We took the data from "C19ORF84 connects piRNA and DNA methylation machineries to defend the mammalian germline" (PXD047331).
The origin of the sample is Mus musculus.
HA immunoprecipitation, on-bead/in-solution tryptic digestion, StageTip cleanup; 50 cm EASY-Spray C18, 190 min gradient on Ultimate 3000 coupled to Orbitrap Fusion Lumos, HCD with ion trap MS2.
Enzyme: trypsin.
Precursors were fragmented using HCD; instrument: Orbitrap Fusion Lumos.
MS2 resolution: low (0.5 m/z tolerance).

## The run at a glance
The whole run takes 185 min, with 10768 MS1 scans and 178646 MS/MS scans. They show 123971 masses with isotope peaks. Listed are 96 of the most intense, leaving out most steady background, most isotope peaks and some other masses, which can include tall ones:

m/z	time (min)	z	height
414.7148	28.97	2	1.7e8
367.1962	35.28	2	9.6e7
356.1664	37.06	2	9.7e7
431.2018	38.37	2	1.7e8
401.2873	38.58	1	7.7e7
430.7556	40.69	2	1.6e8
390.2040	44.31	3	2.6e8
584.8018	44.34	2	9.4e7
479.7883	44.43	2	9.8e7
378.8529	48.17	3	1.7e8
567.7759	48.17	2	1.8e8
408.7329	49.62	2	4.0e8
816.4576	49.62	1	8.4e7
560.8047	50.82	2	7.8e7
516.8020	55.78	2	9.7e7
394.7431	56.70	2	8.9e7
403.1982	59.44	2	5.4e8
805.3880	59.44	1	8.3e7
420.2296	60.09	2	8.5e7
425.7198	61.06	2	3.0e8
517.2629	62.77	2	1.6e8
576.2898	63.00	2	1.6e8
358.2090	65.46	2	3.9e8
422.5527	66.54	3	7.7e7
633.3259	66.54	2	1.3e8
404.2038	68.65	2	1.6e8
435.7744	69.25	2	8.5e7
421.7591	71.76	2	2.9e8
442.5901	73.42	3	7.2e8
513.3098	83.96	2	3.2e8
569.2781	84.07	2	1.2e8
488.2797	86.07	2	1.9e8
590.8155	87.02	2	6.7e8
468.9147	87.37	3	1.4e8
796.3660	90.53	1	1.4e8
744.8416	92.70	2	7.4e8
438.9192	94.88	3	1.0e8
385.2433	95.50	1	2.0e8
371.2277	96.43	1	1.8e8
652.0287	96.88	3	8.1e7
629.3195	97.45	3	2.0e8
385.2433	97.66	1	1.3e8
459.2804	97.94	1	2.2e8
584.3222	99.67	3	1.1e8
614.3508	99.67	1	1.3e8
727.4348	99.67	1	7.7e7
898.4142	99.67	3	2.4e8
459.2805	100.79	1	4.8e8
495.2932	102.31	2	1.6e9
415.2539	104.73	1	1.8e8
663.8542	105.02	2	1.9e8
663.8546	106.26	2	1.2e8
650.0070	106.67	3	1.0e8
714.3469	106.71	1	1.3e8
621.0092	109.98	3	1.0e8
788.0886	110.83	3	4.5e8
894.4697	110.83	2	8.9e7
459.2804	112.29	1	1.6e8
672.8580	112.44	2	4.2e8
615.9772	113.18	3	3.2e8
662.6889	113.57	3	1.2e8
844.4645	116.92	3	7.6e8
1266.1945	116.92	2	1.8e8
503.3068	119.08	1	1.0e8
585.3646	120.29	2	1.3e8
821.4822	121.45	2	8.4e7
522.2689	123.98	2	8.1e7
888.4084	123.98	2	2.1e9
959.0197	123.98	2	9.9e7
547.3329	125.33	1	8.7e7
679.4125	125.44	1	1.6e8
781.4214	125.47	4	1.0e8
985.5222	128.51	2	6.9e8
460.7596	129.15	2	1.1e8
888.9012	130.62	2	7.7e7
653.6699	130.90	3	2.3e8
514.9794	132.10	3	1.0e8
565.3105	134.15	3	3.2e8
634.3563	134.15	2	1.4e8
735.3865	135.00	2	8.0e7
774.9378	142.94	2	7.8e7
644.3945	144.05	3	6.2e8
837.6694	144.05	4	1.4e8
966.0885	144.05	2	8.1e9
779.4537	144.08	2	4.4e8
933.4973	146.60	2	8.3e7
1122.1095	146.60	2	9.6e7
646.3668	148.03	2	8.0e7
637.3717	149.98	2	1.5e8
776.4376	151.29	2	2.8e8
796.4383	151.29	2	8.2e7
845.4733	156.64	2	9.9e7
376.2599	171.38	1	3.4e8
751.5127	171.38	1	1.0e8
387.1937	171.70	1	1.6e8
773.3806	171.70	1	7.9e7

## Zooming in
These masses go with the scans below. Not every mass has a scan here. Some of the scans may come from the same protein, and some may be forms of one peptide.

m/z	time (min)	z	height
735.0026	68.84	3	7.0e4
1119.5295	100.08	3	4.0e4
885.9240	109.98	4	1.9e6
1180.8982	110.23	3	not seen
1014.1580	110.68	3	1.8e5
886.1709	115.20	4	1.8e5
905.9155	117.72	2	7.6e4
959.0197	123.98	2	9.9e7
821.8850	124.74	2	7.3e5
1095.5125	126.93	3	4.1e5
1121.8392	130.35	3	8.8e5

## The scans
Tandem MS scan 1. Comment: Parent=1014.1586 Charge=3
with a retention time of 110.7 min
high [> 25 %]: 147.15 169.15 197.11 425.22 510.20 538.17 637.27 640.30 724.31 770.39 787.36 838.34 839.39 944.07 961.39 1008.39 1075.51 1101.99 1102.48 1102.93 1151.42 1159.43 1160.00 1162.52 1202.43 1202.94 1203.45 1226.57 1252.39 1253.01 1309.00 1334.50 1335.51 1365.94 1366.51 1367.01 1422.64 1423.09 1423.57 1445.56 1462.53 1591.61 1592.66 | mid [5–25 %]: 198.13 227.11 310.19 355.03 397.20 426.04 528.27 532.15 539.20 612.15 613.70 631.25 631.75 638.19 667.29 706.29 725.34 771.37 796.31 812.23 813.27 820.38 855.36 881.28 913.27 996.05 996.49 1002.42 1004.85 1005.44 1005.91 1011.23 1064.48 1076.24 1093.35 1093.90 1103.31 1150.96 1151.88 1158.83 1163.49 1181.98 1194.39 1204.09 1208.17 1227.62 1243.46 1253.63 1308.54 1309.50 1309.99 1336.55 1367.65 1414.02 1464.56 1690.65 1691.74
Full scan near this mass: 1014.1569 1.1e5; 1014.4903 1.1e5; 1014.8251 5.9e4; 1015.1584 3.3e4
Ions assigned: 147.15: y1 +K | 397.20: y3 +HL | 640.30: y5 +NE | 787.36: y6 +F | 961.39: y8 +SS | 1075.51: y9 +N | 1162.52: y10 +S | 1334.50: y12 +GD | 1462.53: y13 +Q | 1591.61: y14 +E | 796.31: y14²⁺ | 1690.65: y15 +V | 881.28: y16²⁺ +A | 1102.48: y20²⁺ | 1159.43: y21²⁺ +N | 1202.94: y22²⁺ +S | 1252.39: y23²⁺ +V | 1309.00: y24²⁺ +I | 1365.94: y25²⁺ +D | 1422.64: y26²⁺ +L | 197.11: b2 +PV | 310.19: b3 +L | 425.22: b4 +D | 637.27: b6 +IV | 724.31: b7 +S | 838.34: b8 +N | 1064.48: b10 +PE | 1445.56: y13-NH3 | 706.29: b7-H2O | 820.38: b8-H2O | 169.15: a2 | 538.17: b5 or y9²⁺ | 1008.39: precursor-H2O³⁺ | 426.04: b4+i | 638.19: b6+i | 839.39: b8+i | 1163.49: y10+i | 1335.51: y12+i | 1592.66: y14+i | 1691.74: y15+i
Match: PVLDIVSNPEQSAVEQGDSNSSFNEHLK (confidence 0.99)
Protein: TP53-binding protein 1 (Tp53bp1, P70399)

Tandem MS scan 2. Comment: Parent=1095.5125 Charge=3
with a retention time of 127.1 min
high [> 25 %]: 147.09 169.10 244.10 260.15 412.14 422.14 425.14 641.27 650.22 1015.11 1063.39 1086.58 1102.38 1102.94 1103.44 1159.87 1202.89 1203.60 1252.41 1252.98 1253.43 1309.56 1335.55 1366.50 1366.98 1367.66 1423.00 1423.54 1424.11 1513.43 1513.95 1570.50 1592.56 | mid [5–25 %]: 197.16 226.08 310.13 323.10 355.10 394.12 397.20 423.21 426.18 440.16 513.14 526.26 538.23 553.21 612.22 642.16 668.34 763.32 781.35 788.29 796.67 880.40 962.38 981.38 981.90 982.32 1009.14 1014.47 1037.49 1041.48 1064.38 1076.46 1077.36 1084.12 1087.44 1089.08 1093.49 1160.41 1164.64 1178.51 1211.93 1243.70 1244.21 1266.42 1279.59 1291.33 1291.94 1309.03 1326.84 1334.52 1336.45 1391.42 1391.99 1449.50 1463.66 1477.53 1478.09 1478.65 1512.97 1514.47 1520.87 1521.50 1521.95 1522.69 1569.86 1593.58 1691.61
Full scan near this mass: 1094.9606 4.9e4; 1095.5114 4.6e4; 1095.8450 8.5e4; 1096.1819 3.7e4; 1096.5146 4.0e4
Against scan 1, this peptide measures about 244.06 Da heavier. The peaks in common include that scan's y1, y3, y20²⁺, y21²⁺ and y22²⁺.
Ions assigned: 147.09: y1 +K | 260.15: y2 +L | 397.20: y3 +H | 526.26: y4 +E | 641.27: y5 +N(+0.98) | 788.29: y6 +F | 962.38: y8 +SS | 1076.46: y9 +N | 1335.55: y12 +GDS | 1463.66: y13 +Q | 1592.56: y14 +E | 1691.61: y15 +V | 1102.38: y20²⁺ | 1159.87: y21²⁺ +N | 1202.89: y22²⁺ +S | 1252.98: y23²⁺ +V | 1309.56: y24²⁺ +I | 1366.98: y25²⁺ +D | 1423.54: y26²⁺ +L | 982.32: y27³⁺ +V | 1521.50: y28²⁺ +P | 244.10: b2 +EN | 440.16: b4 +PV | 553.21: b5 +L | 668.34: b6 +D | 781.35: b7 +I | 880.40: b8 +V | 1178.51: b11 +SNP | 1513.43: b28²⁺ | 1569.86: b29²⁺ +L | 226.08: b2-H2O | 323.10: b3-H2O | 422.14: b4-H2O | 650.22: b6-H2O | 763.32: b7-H2O | 1279.59: a12 | 642.16: y5+i | 1336.45: y12+i | 1593.58: y14+i
Match: ENPVLDIVSNPEQSAVEQGDSNSSFN(+0.98)EHLK (confidence 0.98)
Protein: TP53-binding protein 1 (Tp53bp1, P70399)

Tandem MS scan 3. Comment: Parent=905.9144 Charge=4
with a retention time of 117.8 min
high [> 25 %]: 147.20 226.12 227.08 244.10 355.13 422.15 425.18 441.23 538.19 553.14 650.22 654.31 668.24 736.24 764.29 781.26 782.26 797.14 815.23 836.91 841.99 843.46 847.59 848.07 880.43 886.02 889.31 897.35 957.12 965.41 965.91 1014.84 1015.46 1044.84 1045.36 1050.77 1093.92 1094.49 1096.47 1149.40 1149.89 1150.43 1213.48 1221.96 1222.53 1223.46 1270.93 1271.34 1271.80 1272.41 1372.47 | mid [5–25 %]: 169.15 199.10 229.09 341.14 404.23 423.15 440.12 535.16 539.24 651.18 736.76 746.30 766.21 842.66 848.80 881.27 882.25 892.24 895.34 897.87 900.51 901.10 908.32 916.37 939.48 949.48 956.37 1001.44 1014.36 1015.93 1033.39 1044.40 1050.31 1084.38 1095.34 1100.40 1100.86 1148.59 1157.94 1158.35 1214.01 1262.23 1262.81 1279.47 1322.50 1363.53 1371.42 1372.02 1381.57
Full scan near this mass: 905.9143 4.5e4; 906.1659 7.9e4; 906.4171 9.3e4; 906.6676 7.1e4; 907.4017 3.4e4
Compared with scan 2, this peptide measures about 336.11 Da heavier. The peaks in common include that scan's b2, b4, b5, b6, b7, b8 and y1. Moved by the same mass, divided by the ion's charge: scan 2's y20²⁺ to 1270.93 (y22²⁺ here), y27³⁺ to 1094.49 (y29³⁺ here).
Ions assigned: 147.20: y1 +K | 404.23: y3 +KE | 654.31: y5 +HL | 897.35: y7 +NE | 1044.40: y8 +F | 900.51: y15²⁺ | 1014.84: y17²⁺ +VE | 1050.31: y18²⁺ +A | 1157.94: y20²⁺ +QS | 1221.96: y21²⁺ +E | 815.23: y21³⁺ | 1270.93: y22²⁺ +P | 1094.49: y29³⁺ | 244.10: b2 +EN | 341.14: b3 +P | 440.12: b4 +V | 553.14: b5 +L | 668.24: b6 +D | 781.26: b7 +I | 880.43: b8 +V | 226.12: b2-H2O | 422.15: b4-H2O | 535.16: b5-H2O | 650.22: b6-H2O | 764.29: b7-NH3 | 949.48: b9-H2O | 939.48: a9 | 1371.42: y24²⁺ or y25-H3PO4²⁺ | 782.26: b7+i
Match: ENPVLDIVSNPEQSAVEQGDS(+79.97)NSSFNEHLKEK (confidence 0.75); or ENPVLDIVSNPEQSAVEQGDSNSS(+79.97)FNEHLKEK (confidence 0.10); or ENPVLDIVSNPEQSAVEQGDSNS(+79.97)SFNEHLKEK (confidence 0.05)
The fragments leave the site open.
Protein: TP53-binding protein 1 (Tp53bp1, P70399)

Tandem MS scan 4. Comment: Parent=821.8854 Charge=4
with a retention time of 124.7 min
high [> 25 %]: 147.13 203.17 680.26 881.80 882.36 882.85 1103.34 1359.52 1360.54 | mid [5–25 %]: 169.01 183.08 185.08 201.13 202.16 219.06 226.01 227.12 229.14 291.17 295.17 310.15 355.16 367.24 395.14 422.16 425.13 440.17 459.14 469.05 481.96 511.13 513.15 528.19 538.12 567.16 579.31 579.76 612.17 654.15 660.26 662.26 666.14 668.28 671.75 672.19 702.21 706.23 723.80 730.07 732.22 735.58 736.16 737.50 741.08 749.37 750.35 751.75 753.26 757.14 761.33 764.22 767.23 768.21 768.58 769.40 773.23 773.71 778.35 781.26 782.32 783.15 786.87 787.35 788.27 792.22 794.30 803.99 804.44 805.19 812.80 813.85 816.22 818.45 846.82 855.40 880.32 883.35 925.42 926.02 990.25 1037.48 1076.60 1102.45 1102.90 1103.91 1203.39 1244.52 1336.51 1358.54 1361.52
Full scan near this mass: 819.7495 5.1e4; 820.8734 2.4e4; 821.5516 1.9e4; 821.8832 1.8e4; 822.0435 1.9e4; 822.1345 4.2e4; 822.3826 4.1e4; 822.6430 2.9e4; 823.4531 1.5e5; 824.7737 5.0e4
Same neutral mass as scan 2, in a different charge state, but 2 min earlier. Recurring here: scan 2's b4, b6, b7, b8, y1, y9 and y20²⁺.
Ions assigned: 147.13: y1 +K | 1076.60: y9 | 881.80: y16²⁺ | 925.42: y17²⁺ +S | 1102.45: y20²⁺ +PEQ | 440.17: b4 | 668.28: b6 +LD | 781.26: b7 +I | 880.32: b8 +V | 226.01: b2-H2O | 422.16: b4-H2O | 846.82: b16²⁺ or y15²⁺ | 782.32: b7+i
Match: ENPVLDIVSNPEQSAVEQGDSNSSFN(+0.98)EHLK (confidence 0.50); or ENPVLDIVSNPEQSAVEQGDSN(+0.98)SSFNEHLK (confidence 0.25); or ENPVLDIVSNPEQSAVEQ(+0.98)GDSNSSFNEHLK (confidence 0.10); or none of these (confidence 0.15)
The fragments leave the site open.
Protein: TP53-binding protein 1 (Tp53bp1, P70399)

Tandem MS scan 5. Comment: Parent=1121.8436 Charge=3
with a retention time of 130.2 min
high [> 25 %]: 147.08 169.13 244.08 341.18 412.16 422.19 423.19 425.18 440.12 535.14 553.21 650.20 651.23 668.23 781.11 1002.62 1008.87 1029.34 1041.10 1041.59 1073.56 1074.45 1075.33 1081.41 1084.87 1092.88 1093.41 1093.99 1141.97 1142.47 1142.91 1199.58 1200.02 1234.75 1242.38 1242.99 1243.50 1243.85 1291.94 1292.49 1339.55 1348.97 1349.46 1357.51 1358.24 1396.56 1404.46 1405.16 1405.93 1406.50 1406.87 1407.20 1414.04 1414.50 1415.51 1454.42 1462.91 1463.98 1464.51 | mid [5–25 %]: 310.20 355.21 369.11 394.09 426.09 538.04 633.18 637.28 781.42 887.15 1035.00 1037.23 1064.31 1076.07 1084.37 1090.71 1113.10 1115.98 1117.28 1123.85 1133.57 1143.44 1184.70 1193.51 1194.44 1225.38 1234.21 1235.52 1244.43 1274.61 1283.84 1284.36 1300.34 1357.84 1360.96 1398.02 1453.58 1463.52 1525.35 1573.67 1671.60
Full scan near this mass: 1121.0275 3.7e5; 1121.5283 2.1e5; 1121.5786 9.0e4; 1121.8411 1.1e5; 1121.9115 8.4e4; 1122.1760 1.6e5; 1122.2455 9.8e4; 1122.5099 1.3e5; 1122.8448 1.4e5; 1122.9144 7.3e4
Ions assigned: 147.08: y1 +K | 1041.59: y8 | 1357.51: y11 +DSN | 1414.50: y12 +G | 1671.60: y14 +EQ | 1029.34: y18²⁺ | 1093.41: y19²⁺ +E | 1142.47: y20²⁺ +P | 1292.49: y23²⁺ +VSN | 1348.97: y24²⁺ +I | 1406.50: y25²⁺ +D | 1462.91: y26²⁺ +L | 244.08: b2 +EN | 341.18: b3 +P | 440.12: b4 +V | 553.21: b5 +L | 668.23: b6 +D | 781.42: b7 +I | 1081.41: b10 +VSN | 1225.38: y10-NH3 | 1396.56: y12-H2O | 1573.67: y14-H3PO4 | 1193.51: y22-H3PO4²⁺ | 422.19: b4-H2O | 1242.38: y10 or y22²⁺ | 1339.55: y11-H2O or y24-H2O²⁺ | 1115.98: precursor-H2O³⁺ | 1415.51: y12+i
Match: ENPVLDIVSNPEQSAVEQGDSNSS(+79.97)FNEHLK (confidence 0.50); or ENPVLDIVSNPEQSAVEQGDSNS(+79.97)SFNEHLK (confidence 0.30); or ENPVLDIVSNPEQSAVEQGDS(+79.97)NSSFNEHLK (confidence 0.15)
The fragments leave the site open.
Protein: TP53-binding protein 1 (Tp53bp1, P70399)

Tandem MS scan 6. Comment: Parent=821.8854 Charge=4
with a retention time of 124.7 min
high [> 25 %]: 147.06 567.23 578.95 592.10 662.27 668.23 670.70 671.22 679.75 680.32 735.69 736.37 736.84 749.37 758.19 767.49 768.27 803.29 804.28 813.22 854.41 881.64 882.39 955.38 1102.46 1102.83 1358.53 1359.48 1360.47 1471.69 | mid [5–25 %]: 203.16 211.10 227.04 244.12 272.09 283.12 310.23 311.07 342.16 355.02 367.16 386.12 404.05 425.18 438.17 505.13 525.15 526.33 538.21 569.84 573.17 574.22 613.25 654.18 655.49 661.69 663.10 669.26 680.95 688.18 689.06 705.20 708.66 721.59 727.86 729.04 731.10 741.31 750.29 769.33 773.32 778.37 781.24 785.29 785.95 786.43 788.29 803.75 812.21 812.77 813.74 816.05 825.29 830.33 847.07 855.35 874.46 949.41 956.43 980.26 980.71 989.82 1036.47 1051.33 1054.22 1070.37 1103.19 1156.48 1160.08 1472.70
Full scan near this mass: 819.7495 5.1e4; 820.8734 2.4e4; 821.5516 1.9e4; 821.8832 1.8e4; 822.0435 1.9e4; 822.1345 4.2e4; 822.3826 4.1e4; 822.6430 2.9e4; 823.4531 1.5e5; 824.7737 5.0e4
Ions assigned: 147.06: y1 +K | 526.33: y4 +EHL | 874.46: y7 +SFN | 881.64: y16²⁺ | 989.82: y18²⁺ +Q(+0.98)S | 1054.22: y19²⁺ +E | 1102.46: y20²⁺ +P | 735.69: y20³⁺ | 244.12: b2 +EN | 668.23: b6 | 781.24: b7 +I | 227.04: b2-NH3 | 949.41: b9-H2O or y26³⁺ | 669.26: b6+i
Match: ENPVLDIVSNPEQ(+0.98)SAVEQGDSNSSFNEHLK (confidence 0.20); or ENPVLDIVSNPEQSAVEQGDSNSSFN(+0.98)EHLK (confidence 0.20); or ENPVLDIVSNPEQSAVEQ(+0.98)GDSNSSFNEHLK (confidence 0.15); or ENPVLDIVSNPEQSAVEQGDSN(+0.98)SSFNEHLK (confidence 0.10); or none of these (confidence 0.35)
The fragments leave the site open.
Protein: TP53-binding protein 1 (Tp53bp1, P70399), if the peptide is right

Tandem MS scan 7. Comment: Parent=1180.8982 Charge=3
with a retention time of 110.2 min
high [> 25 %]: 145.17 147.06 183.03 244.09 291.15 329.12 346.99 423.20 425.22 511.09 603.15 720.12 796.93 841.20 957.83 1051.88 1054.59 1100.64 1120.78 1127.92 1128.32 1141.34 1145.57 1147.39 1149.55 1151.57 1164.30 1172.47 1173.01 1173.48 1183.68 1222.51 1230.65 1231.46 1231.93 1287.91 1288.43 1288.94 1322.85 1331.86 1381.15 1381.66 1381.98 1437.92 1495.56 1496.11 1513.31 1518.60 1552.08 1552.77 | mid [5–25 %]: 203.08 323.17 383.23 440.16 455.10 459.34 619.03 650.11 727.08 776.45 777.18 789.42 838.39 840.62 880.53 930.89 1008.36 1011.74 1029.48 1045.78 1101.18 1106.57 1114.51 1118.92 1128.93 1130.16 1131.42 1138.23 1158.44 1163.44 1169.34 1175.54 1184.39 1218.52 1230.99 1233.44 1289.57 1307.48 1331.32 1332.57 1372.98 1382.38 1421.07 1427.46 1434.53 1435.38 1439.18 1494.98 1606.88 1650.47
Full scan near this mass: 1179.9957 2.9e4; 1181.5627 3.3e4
Against scan 2, the neutral mass is about 256.16 Da heavier. The peaks in common include that scan's b2, b4, b8 and y1. Shifted by that mass, divided by the ion's charge: that scan's y8 to 1218.52 (y10 here), y20²⁺ to 1230.65 (y22²⁺ here), y21²⁺ to 1287.91 (y23²⁺ here), y22²⁺ to 1331.32 (y24²⁺ here), y25²⁺ to 1494.98 (y27²⁺ here).
Ions assigned: 147.06: y1 +K | 1131.42: y9 | 1218.52: y10 +S | 1230.65: y22²⁺ | 1287.91: y23²⁺ +N | 1331.32: y24²⁺ +S | 1494.98: y27²⁺ +DIV | 1138.23: y31³⁺ | 244.09: b2 +EN | 440.16: b4 +PV | 880.53: b8 | 1307.48: b12 | 1322.85: b25²⁺ | 1114.51: y9-NH3 | 323.17: b3-H2O
Match: ENPVLDIVSNPEQSAVEQGDSNSSFNEHLKEK (confidence 0.90)
Protein: TP53-binding protein 1 (Tp53bp1, P70399)

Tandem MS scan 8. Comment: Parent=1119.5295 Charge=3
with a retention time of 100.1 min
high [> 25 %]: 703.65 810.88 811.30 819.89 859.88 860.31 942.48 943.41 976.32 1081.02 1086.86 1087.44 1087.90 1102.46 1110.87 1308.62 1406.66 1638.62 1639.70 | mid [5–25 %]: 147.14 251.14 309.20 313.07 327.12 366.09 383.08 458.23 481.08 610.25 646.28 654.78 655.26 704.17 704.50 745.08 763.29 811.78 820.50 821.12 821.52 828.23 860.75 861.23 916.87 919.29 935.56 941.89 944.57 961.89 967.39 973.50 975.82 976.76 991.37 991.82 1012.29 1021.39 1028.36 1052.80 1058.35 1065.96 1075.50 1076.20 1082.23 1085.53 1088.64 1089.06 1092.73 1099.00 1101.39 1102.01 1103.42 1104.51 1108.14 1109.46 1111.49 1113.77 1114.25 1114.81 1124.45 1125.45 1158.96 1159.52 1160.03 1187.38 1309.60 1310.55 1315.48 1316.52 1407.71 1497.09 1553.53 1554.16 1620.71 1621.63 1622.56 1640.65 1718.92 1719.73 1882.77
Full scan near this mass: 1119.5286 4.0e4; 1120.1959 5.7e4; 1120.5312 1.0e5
Ions assigned: 458.23: y4 | 646.28: y6 +ST | 942.48: y9 +PQA | 1109.46: y10 +S(+79.97) | 1406.66: y13 +PTV | 811.30: y15²⁺ +SQ | 1718.92: y16 +P | 1021.39: y19²⁺ +PLL | 1085.53: y20²⁺ +K | 1554.16: y28²⁺ | 251.14: b2 +LH | 366.09: b3 +D | 481.08: b4 +D | 610.25: b5 +E | 828.23: b7 +AM(+15.99) | 1058.35: b9 +ET | 1187.38: b10 +E | 1315.48: b11 +K | 763.29: b13²⁺ +PL | 1638.62: b14 +L | 819.89: b14²⁺ | 976.32: b17²⁺ +PSQ | 1075.50: b19²⁺ +PT | 1124.45: b20²⁺ +V | 1308.62: y13-H3PO4 | 1012.29: y19-H2O²⁺ | 1065.96: b19-H2O²⁺ | 1158.96: b21-H3PO4²⁺ | 655.26: y12²⁺ or y13-H3PO4²⁺ | 916.87: y17²⁺ or y25³⁺ | 1620.71: b14-H2O or y16-H3PO4 | 1086.86: precursor-H3PO4³⁺ | 1113.77: precursor-H2O³⁺ | 943.41: y9+i | 1316.52: b11+i | 1407.71: y13+i | 1639.70: b14+i | 1719.73: y16+i
Match: LHDDEAM(+15.99)ETEKPLLPSQPTVS(+79.97)PQASTPVSR (confidence 0.98)
Protein: a variant or close relative of TP53-binding protein 1 (Tp53bp1, P70399)

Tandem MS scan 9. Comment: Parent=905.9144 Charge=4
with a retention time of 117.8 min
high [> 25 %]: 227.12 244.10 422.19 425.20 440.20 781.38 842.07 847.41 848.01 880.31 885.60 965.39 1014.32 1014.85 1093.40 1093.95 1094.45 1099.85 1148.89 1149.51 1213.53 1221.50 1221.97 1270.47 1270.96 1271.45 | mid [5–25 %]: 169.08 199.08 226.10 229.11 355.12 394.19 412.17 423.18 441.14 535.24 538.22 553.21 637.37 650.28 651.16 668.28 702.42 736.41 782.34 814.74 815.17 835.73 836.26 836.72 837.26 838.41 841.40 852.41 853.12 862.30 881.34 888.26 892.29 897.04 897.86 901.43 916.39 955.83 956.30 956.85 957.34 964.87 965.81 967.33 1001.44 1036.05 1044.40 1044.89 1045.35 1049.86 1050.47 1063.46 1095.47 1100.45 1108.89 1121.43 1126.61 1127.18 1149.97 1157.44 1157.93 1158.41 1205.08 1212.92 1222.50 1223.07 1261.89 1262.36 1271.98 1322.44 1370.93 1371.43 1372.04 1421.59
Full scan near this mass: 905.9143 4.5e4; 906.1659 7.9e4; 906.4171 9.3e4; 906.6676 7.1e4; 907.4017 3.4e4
Compared with scan 7, the neutral mass is about 79.96 Da heavier. The peaks in common include scan 7's b2 and b4. Shifted by that mass, divided by the ion's charge: that scan's y22²⁺ to 1270.96.
Ions assigned: 1044.40: y8 | 964.87: y16²⁺ | 1014.32: y17²⁺ +V | 1049.86: y18²⁺ +A | 1093.40: y19²⁺ +S | 1157.44: y20²⁺ +Q | 1221.97: y21²⁺ +E | 1270.96: y22²⁺ +P | 244.10: b2 +EN | 440.20: b4 +PV | 553.21: b5 +L | 668.28: b6 +D | 781.38: b7 +I | 637.37: y5-NH3 | 226.10: b2-H2O | 422.19: b4-H2O | 535.24: b5-H2O | 650.28: b6-H2O | 1063.46: b10-H2O | 847.41: b16²⁺ or y22³⁺ | 1370.93: b26-H3PO4²⁺ or y24²⁺ | 423.18: b4-H2O+i | 782.34: b7+i
Match: ENPVLDIVSNPEQSAVEQGDS(+79.97)NSSFNEHLKEK (confidence 0.80); or ENPVLDIVSNPEQSAVEQGDSNSS(+79.97)FNEHLKEK (confidence 0.05); or ENPVLDIVSNPEQSAVEQGDSNS(+79.97)SFNEHLKEK (confidence 0.05)
The fragments leave the site open.
Protein: TP53-binding protein 1 (Tp53bp1, P70399)

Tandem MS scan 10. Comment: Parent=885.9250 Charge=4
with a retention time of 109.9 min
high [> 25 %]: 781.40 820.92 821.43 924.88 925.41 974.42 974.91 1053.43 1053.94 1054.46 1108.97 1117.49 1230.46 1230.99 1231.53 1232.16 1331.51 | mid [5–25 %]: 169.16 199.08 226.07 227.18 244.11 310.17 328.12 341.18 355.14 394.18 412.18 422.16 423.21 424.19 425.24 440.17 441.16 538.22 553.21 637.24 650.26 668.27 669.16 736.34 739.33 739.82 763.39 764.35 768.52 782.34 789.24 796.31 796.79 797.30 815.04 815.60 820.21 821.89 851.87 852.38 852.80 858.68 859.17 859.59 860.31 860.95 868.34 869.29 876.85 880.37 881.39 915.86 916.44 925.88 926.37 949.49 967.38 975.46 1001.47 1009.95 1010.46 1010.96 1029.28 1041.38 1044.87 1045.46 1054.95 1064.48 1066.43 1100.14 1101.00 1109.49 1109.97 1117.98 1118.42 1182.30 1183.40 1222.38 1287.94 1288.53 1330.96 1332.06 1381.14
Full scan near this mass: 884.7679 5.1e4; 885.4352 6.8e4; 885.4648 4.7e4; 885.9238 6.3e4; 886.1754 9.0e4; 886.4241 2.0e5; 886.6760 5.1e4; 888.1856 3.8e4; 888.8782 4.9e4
Same neutral mass as scan 7, in a different charge state and at about the same time. Shared peaks include scan 7's b2, b4, y22²⁺, y23²⁺ and y24²⁺.
Ions assigned: 925.41: y16²⁺ | 974.42: y17²⁺ +V | 1009.95: y18²⁺ +A | 1053.94: y19²⁺ +S | 1117.49: y20²⁺ +Q | 1182.30: y21²⁺ +E | 1230.99: y22²⁺ +P | 820.92: y22³⁺ | 1287.94: y23²⁺ +N | 1331.51: y24²⁺ +S | 1100.14: y30³⁺ | 244.11: b2 +EN | 341.18: b3 +P | 440.17: b4 +V | 553.21: b5 +L | 668.27: b6 +D | 781.40: b7 +I | 967.38: b9 +VS | 226.07: b2-H2O | 422.16: b4-H2O | 763.39: b7-H2O | 949.49: b9-H2O | 1064.48: b10-NH3 | 412.18: a4 | 650.26: b6-H2O or y17³⁺ | 880.37: b8 or y7-NH3 | 669.16: b6+i | 782.34: b7+i
Match: ENPVLDIVSNPEQSAVEQGDSNSSFNEHLKEK (confidence 0.99)
Protein: TP53-binding protein 1 (Tp53bp1, P70399)

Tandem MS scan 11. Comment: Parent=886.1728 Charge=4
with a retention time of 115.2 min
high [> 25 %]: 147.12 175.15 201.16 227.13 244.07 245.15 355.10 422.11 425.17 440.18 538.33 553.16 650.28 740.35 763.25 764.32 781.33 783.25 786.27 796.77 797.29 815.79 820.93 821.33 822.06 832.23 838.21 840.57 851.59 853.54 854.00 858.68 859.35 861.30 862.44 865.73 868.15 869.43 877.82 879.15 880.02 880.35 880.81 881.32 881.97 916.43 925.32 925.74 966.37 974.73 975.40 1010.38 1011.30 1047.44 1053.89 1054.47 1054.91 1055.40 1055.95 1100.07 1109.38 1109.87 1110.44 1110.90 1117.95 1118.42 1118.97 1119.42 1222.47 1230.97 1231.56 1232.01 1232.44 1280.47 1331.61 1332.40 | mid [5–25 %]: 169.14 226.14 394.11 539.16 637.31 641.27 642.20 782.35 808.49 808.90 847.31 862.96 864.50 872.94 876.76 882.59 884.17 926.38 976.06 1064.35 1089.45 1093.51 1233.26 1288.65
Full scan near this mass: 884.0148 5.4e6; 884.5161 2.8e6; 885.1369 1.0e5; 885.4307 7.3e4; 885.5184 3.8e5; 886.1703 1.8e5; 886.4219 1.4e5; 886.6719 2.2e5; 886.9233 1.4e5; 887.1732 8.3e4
Ions assigned: 147.12: y1 +K | 783.25: y6 | 925.32: y16²⁺ | 1010.38: y18²⁺ +AV | 1054.47: y19²⁺ +S | 1117.95: y20²⁺ +Q | 1230.97: y22²⁺ +PE | 821.33: y22³⁺ | 859.35: y23³⁺ +N | 1331.61: y24²⁺ +S | 244.07: b2 +EN | 440.18: b4 +PV | 553.16: b5 +L | 781.33: b7 +DI | 847.31: b16²⁺ | 637.31: y5-NH3 | 226.14: b2-H2O | 650.28: b6-H2O or y17³⁺ | 975.40: b18²⁺ or y17²⁺ | 782.35: b7+i
Match: ENPVLDIVSNPEQSAVEQGDSNSSFN(+0.98)EHLKEK (confidence 0.45); or ENPVLDIVSNPEQSAVEQGDSN(+0.98)SSFNEHLKEK (confidence 0.30); or ENPVLDIVSNPEQSAVEQ(+0.98)GDSNSSFNEHLKEK (confidence 0.10); or none of these (confidence 0.15)
The fragments leave the site open.
Protein: TP53-binding protein 1 (Tp53bp1, P70399)

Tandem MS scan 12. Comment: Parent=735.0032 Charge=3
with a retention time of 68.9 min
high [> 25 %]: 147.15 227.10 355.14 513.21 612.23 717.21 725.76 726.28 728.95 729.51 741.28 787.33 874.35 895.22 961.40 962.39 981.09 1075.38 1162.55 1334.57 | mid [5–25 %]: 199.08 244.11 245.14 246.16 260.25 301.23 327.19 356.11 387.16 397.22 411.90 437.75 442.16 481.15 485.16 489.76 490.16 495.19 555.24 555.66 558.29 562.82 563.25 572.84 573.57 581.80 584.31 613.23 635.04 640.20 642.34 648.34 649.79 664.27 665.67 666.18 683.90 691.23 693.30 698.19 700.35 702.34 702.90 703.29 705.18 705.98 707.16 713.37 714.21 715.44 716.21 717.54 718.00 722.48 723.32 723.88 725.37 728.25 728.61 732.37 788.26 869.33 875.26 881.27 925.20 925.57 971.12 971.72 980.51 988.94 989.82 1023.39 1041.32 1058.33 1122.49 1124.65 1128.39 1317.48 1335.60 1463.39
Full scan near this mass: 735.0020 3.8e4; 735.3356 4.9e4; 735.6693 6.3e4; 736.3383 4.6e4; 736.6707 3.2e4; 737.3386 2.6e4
Compared with scan 1, this peptide measures about 837.47 Da lighter. Shared peaks include scan 1's y3, y5, y6, y8, y9, y10, y12 and y16²⁺. Moved by the same mass: scan 1's b10 to 227.10 (b2 here).
Ions assigned: 147.15: y1 +K | 260.25: y2 +L | 397.22: y3 +H | 640.20: y5 +NE | 787.33: y6 +F | 874.35: y7 +S | 437.75: y7²⁺ | 961.40: y8 +S | 1075.38: y9 +N | 1162.55: y10 +S | 581.80: y10²⁺ | 1334.57: y12 +GD | 881.27: y16²⁺ | 925.20: y17²⁺ +S | 988.94: y18²⁺ +Q | 227.10: b2 +PE | 355.14: b3 +Q | 442.16: b4 +S | 513.21: b5 +A | 612.23: b6 +V | 741.28: b7 +E | 869.33: b8 +Q | 1041.32: b10 +GD | 1128.39: b11 +S | 495.19: b5-H2O | 1023.39: b10-H2O | 327.19: a3 | 485.16: a5 | 584.31: a6 | 199.08: a2 or y3²⁺ | 728.95: precursor-H2O³⁺ | 356.11: b3+i | 613.23: b6+i | 788.26: y6+i | 875.26: y7+i | 962.39: y8+i | 1335.60: y12+i
Match: PEQSAVEQGDSNSSFNEHLK (confidence 0.99)
Protein: TP53-binding protein 1 (Tp53bp1, P70399)

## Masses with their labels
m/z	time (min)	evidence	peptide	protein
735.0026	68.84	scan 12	PEQSAVEQGDSNSSFNEHLK	Tp53bp1
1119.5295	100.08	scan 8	LHDDEAM(+15.99)ETEKPLLPSQPTVS(+79.97)PQASTPVSR	a variant or close relative of Tp53bp1
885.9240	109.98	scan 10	ENPVLDIVSNPEQSAVEQGDSNSSFNEHLKEK	Tp53bp1
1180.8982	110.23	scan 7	ENPVLDIVSNPEQSAVEQGDSNSSFNEHLKEK	Tp53bp1
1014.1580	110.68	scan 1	PVLDIVSNPEQSAVEQGDSNSSFNEHLK	Tp53bp1
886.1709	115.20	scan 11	ENPVLDIVSNPEQSAVEQGDSNSSFN(+0.98)EHLKEK (site uncertain)	Tp53bp1
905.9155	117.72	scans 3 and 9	ENPVLDIVSNPEQSAVEQGDS(+79.97)NSSFNEHLKEK (site uncertain)	Tp53bp1
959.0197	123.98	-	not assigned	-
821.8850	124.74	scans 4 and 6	ENPVLDIVSNPEQSAVEQGDSNSSFN(+0.98)EHLK (site uncertain)	Tp53bp1
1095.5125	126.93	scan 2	ENPVLDIVSNPEQSAVEQGDSNSSFN(+0.98)EHLK	Tp53bp1
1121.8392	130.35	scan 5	ENPVLDIVSNPEQSAVEQGDSNSS(+79.97)FNEHLK (site uncertain)	Tp53bp1

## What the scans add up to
- Scans 1, 2, 3, 4, 5, 7, 8, 9, 10, 11 and 12: 5 peptides of TP53-binding protein 1 (Tp53bp1, P70399) or of its close relatives. Scan 6 may belong here too.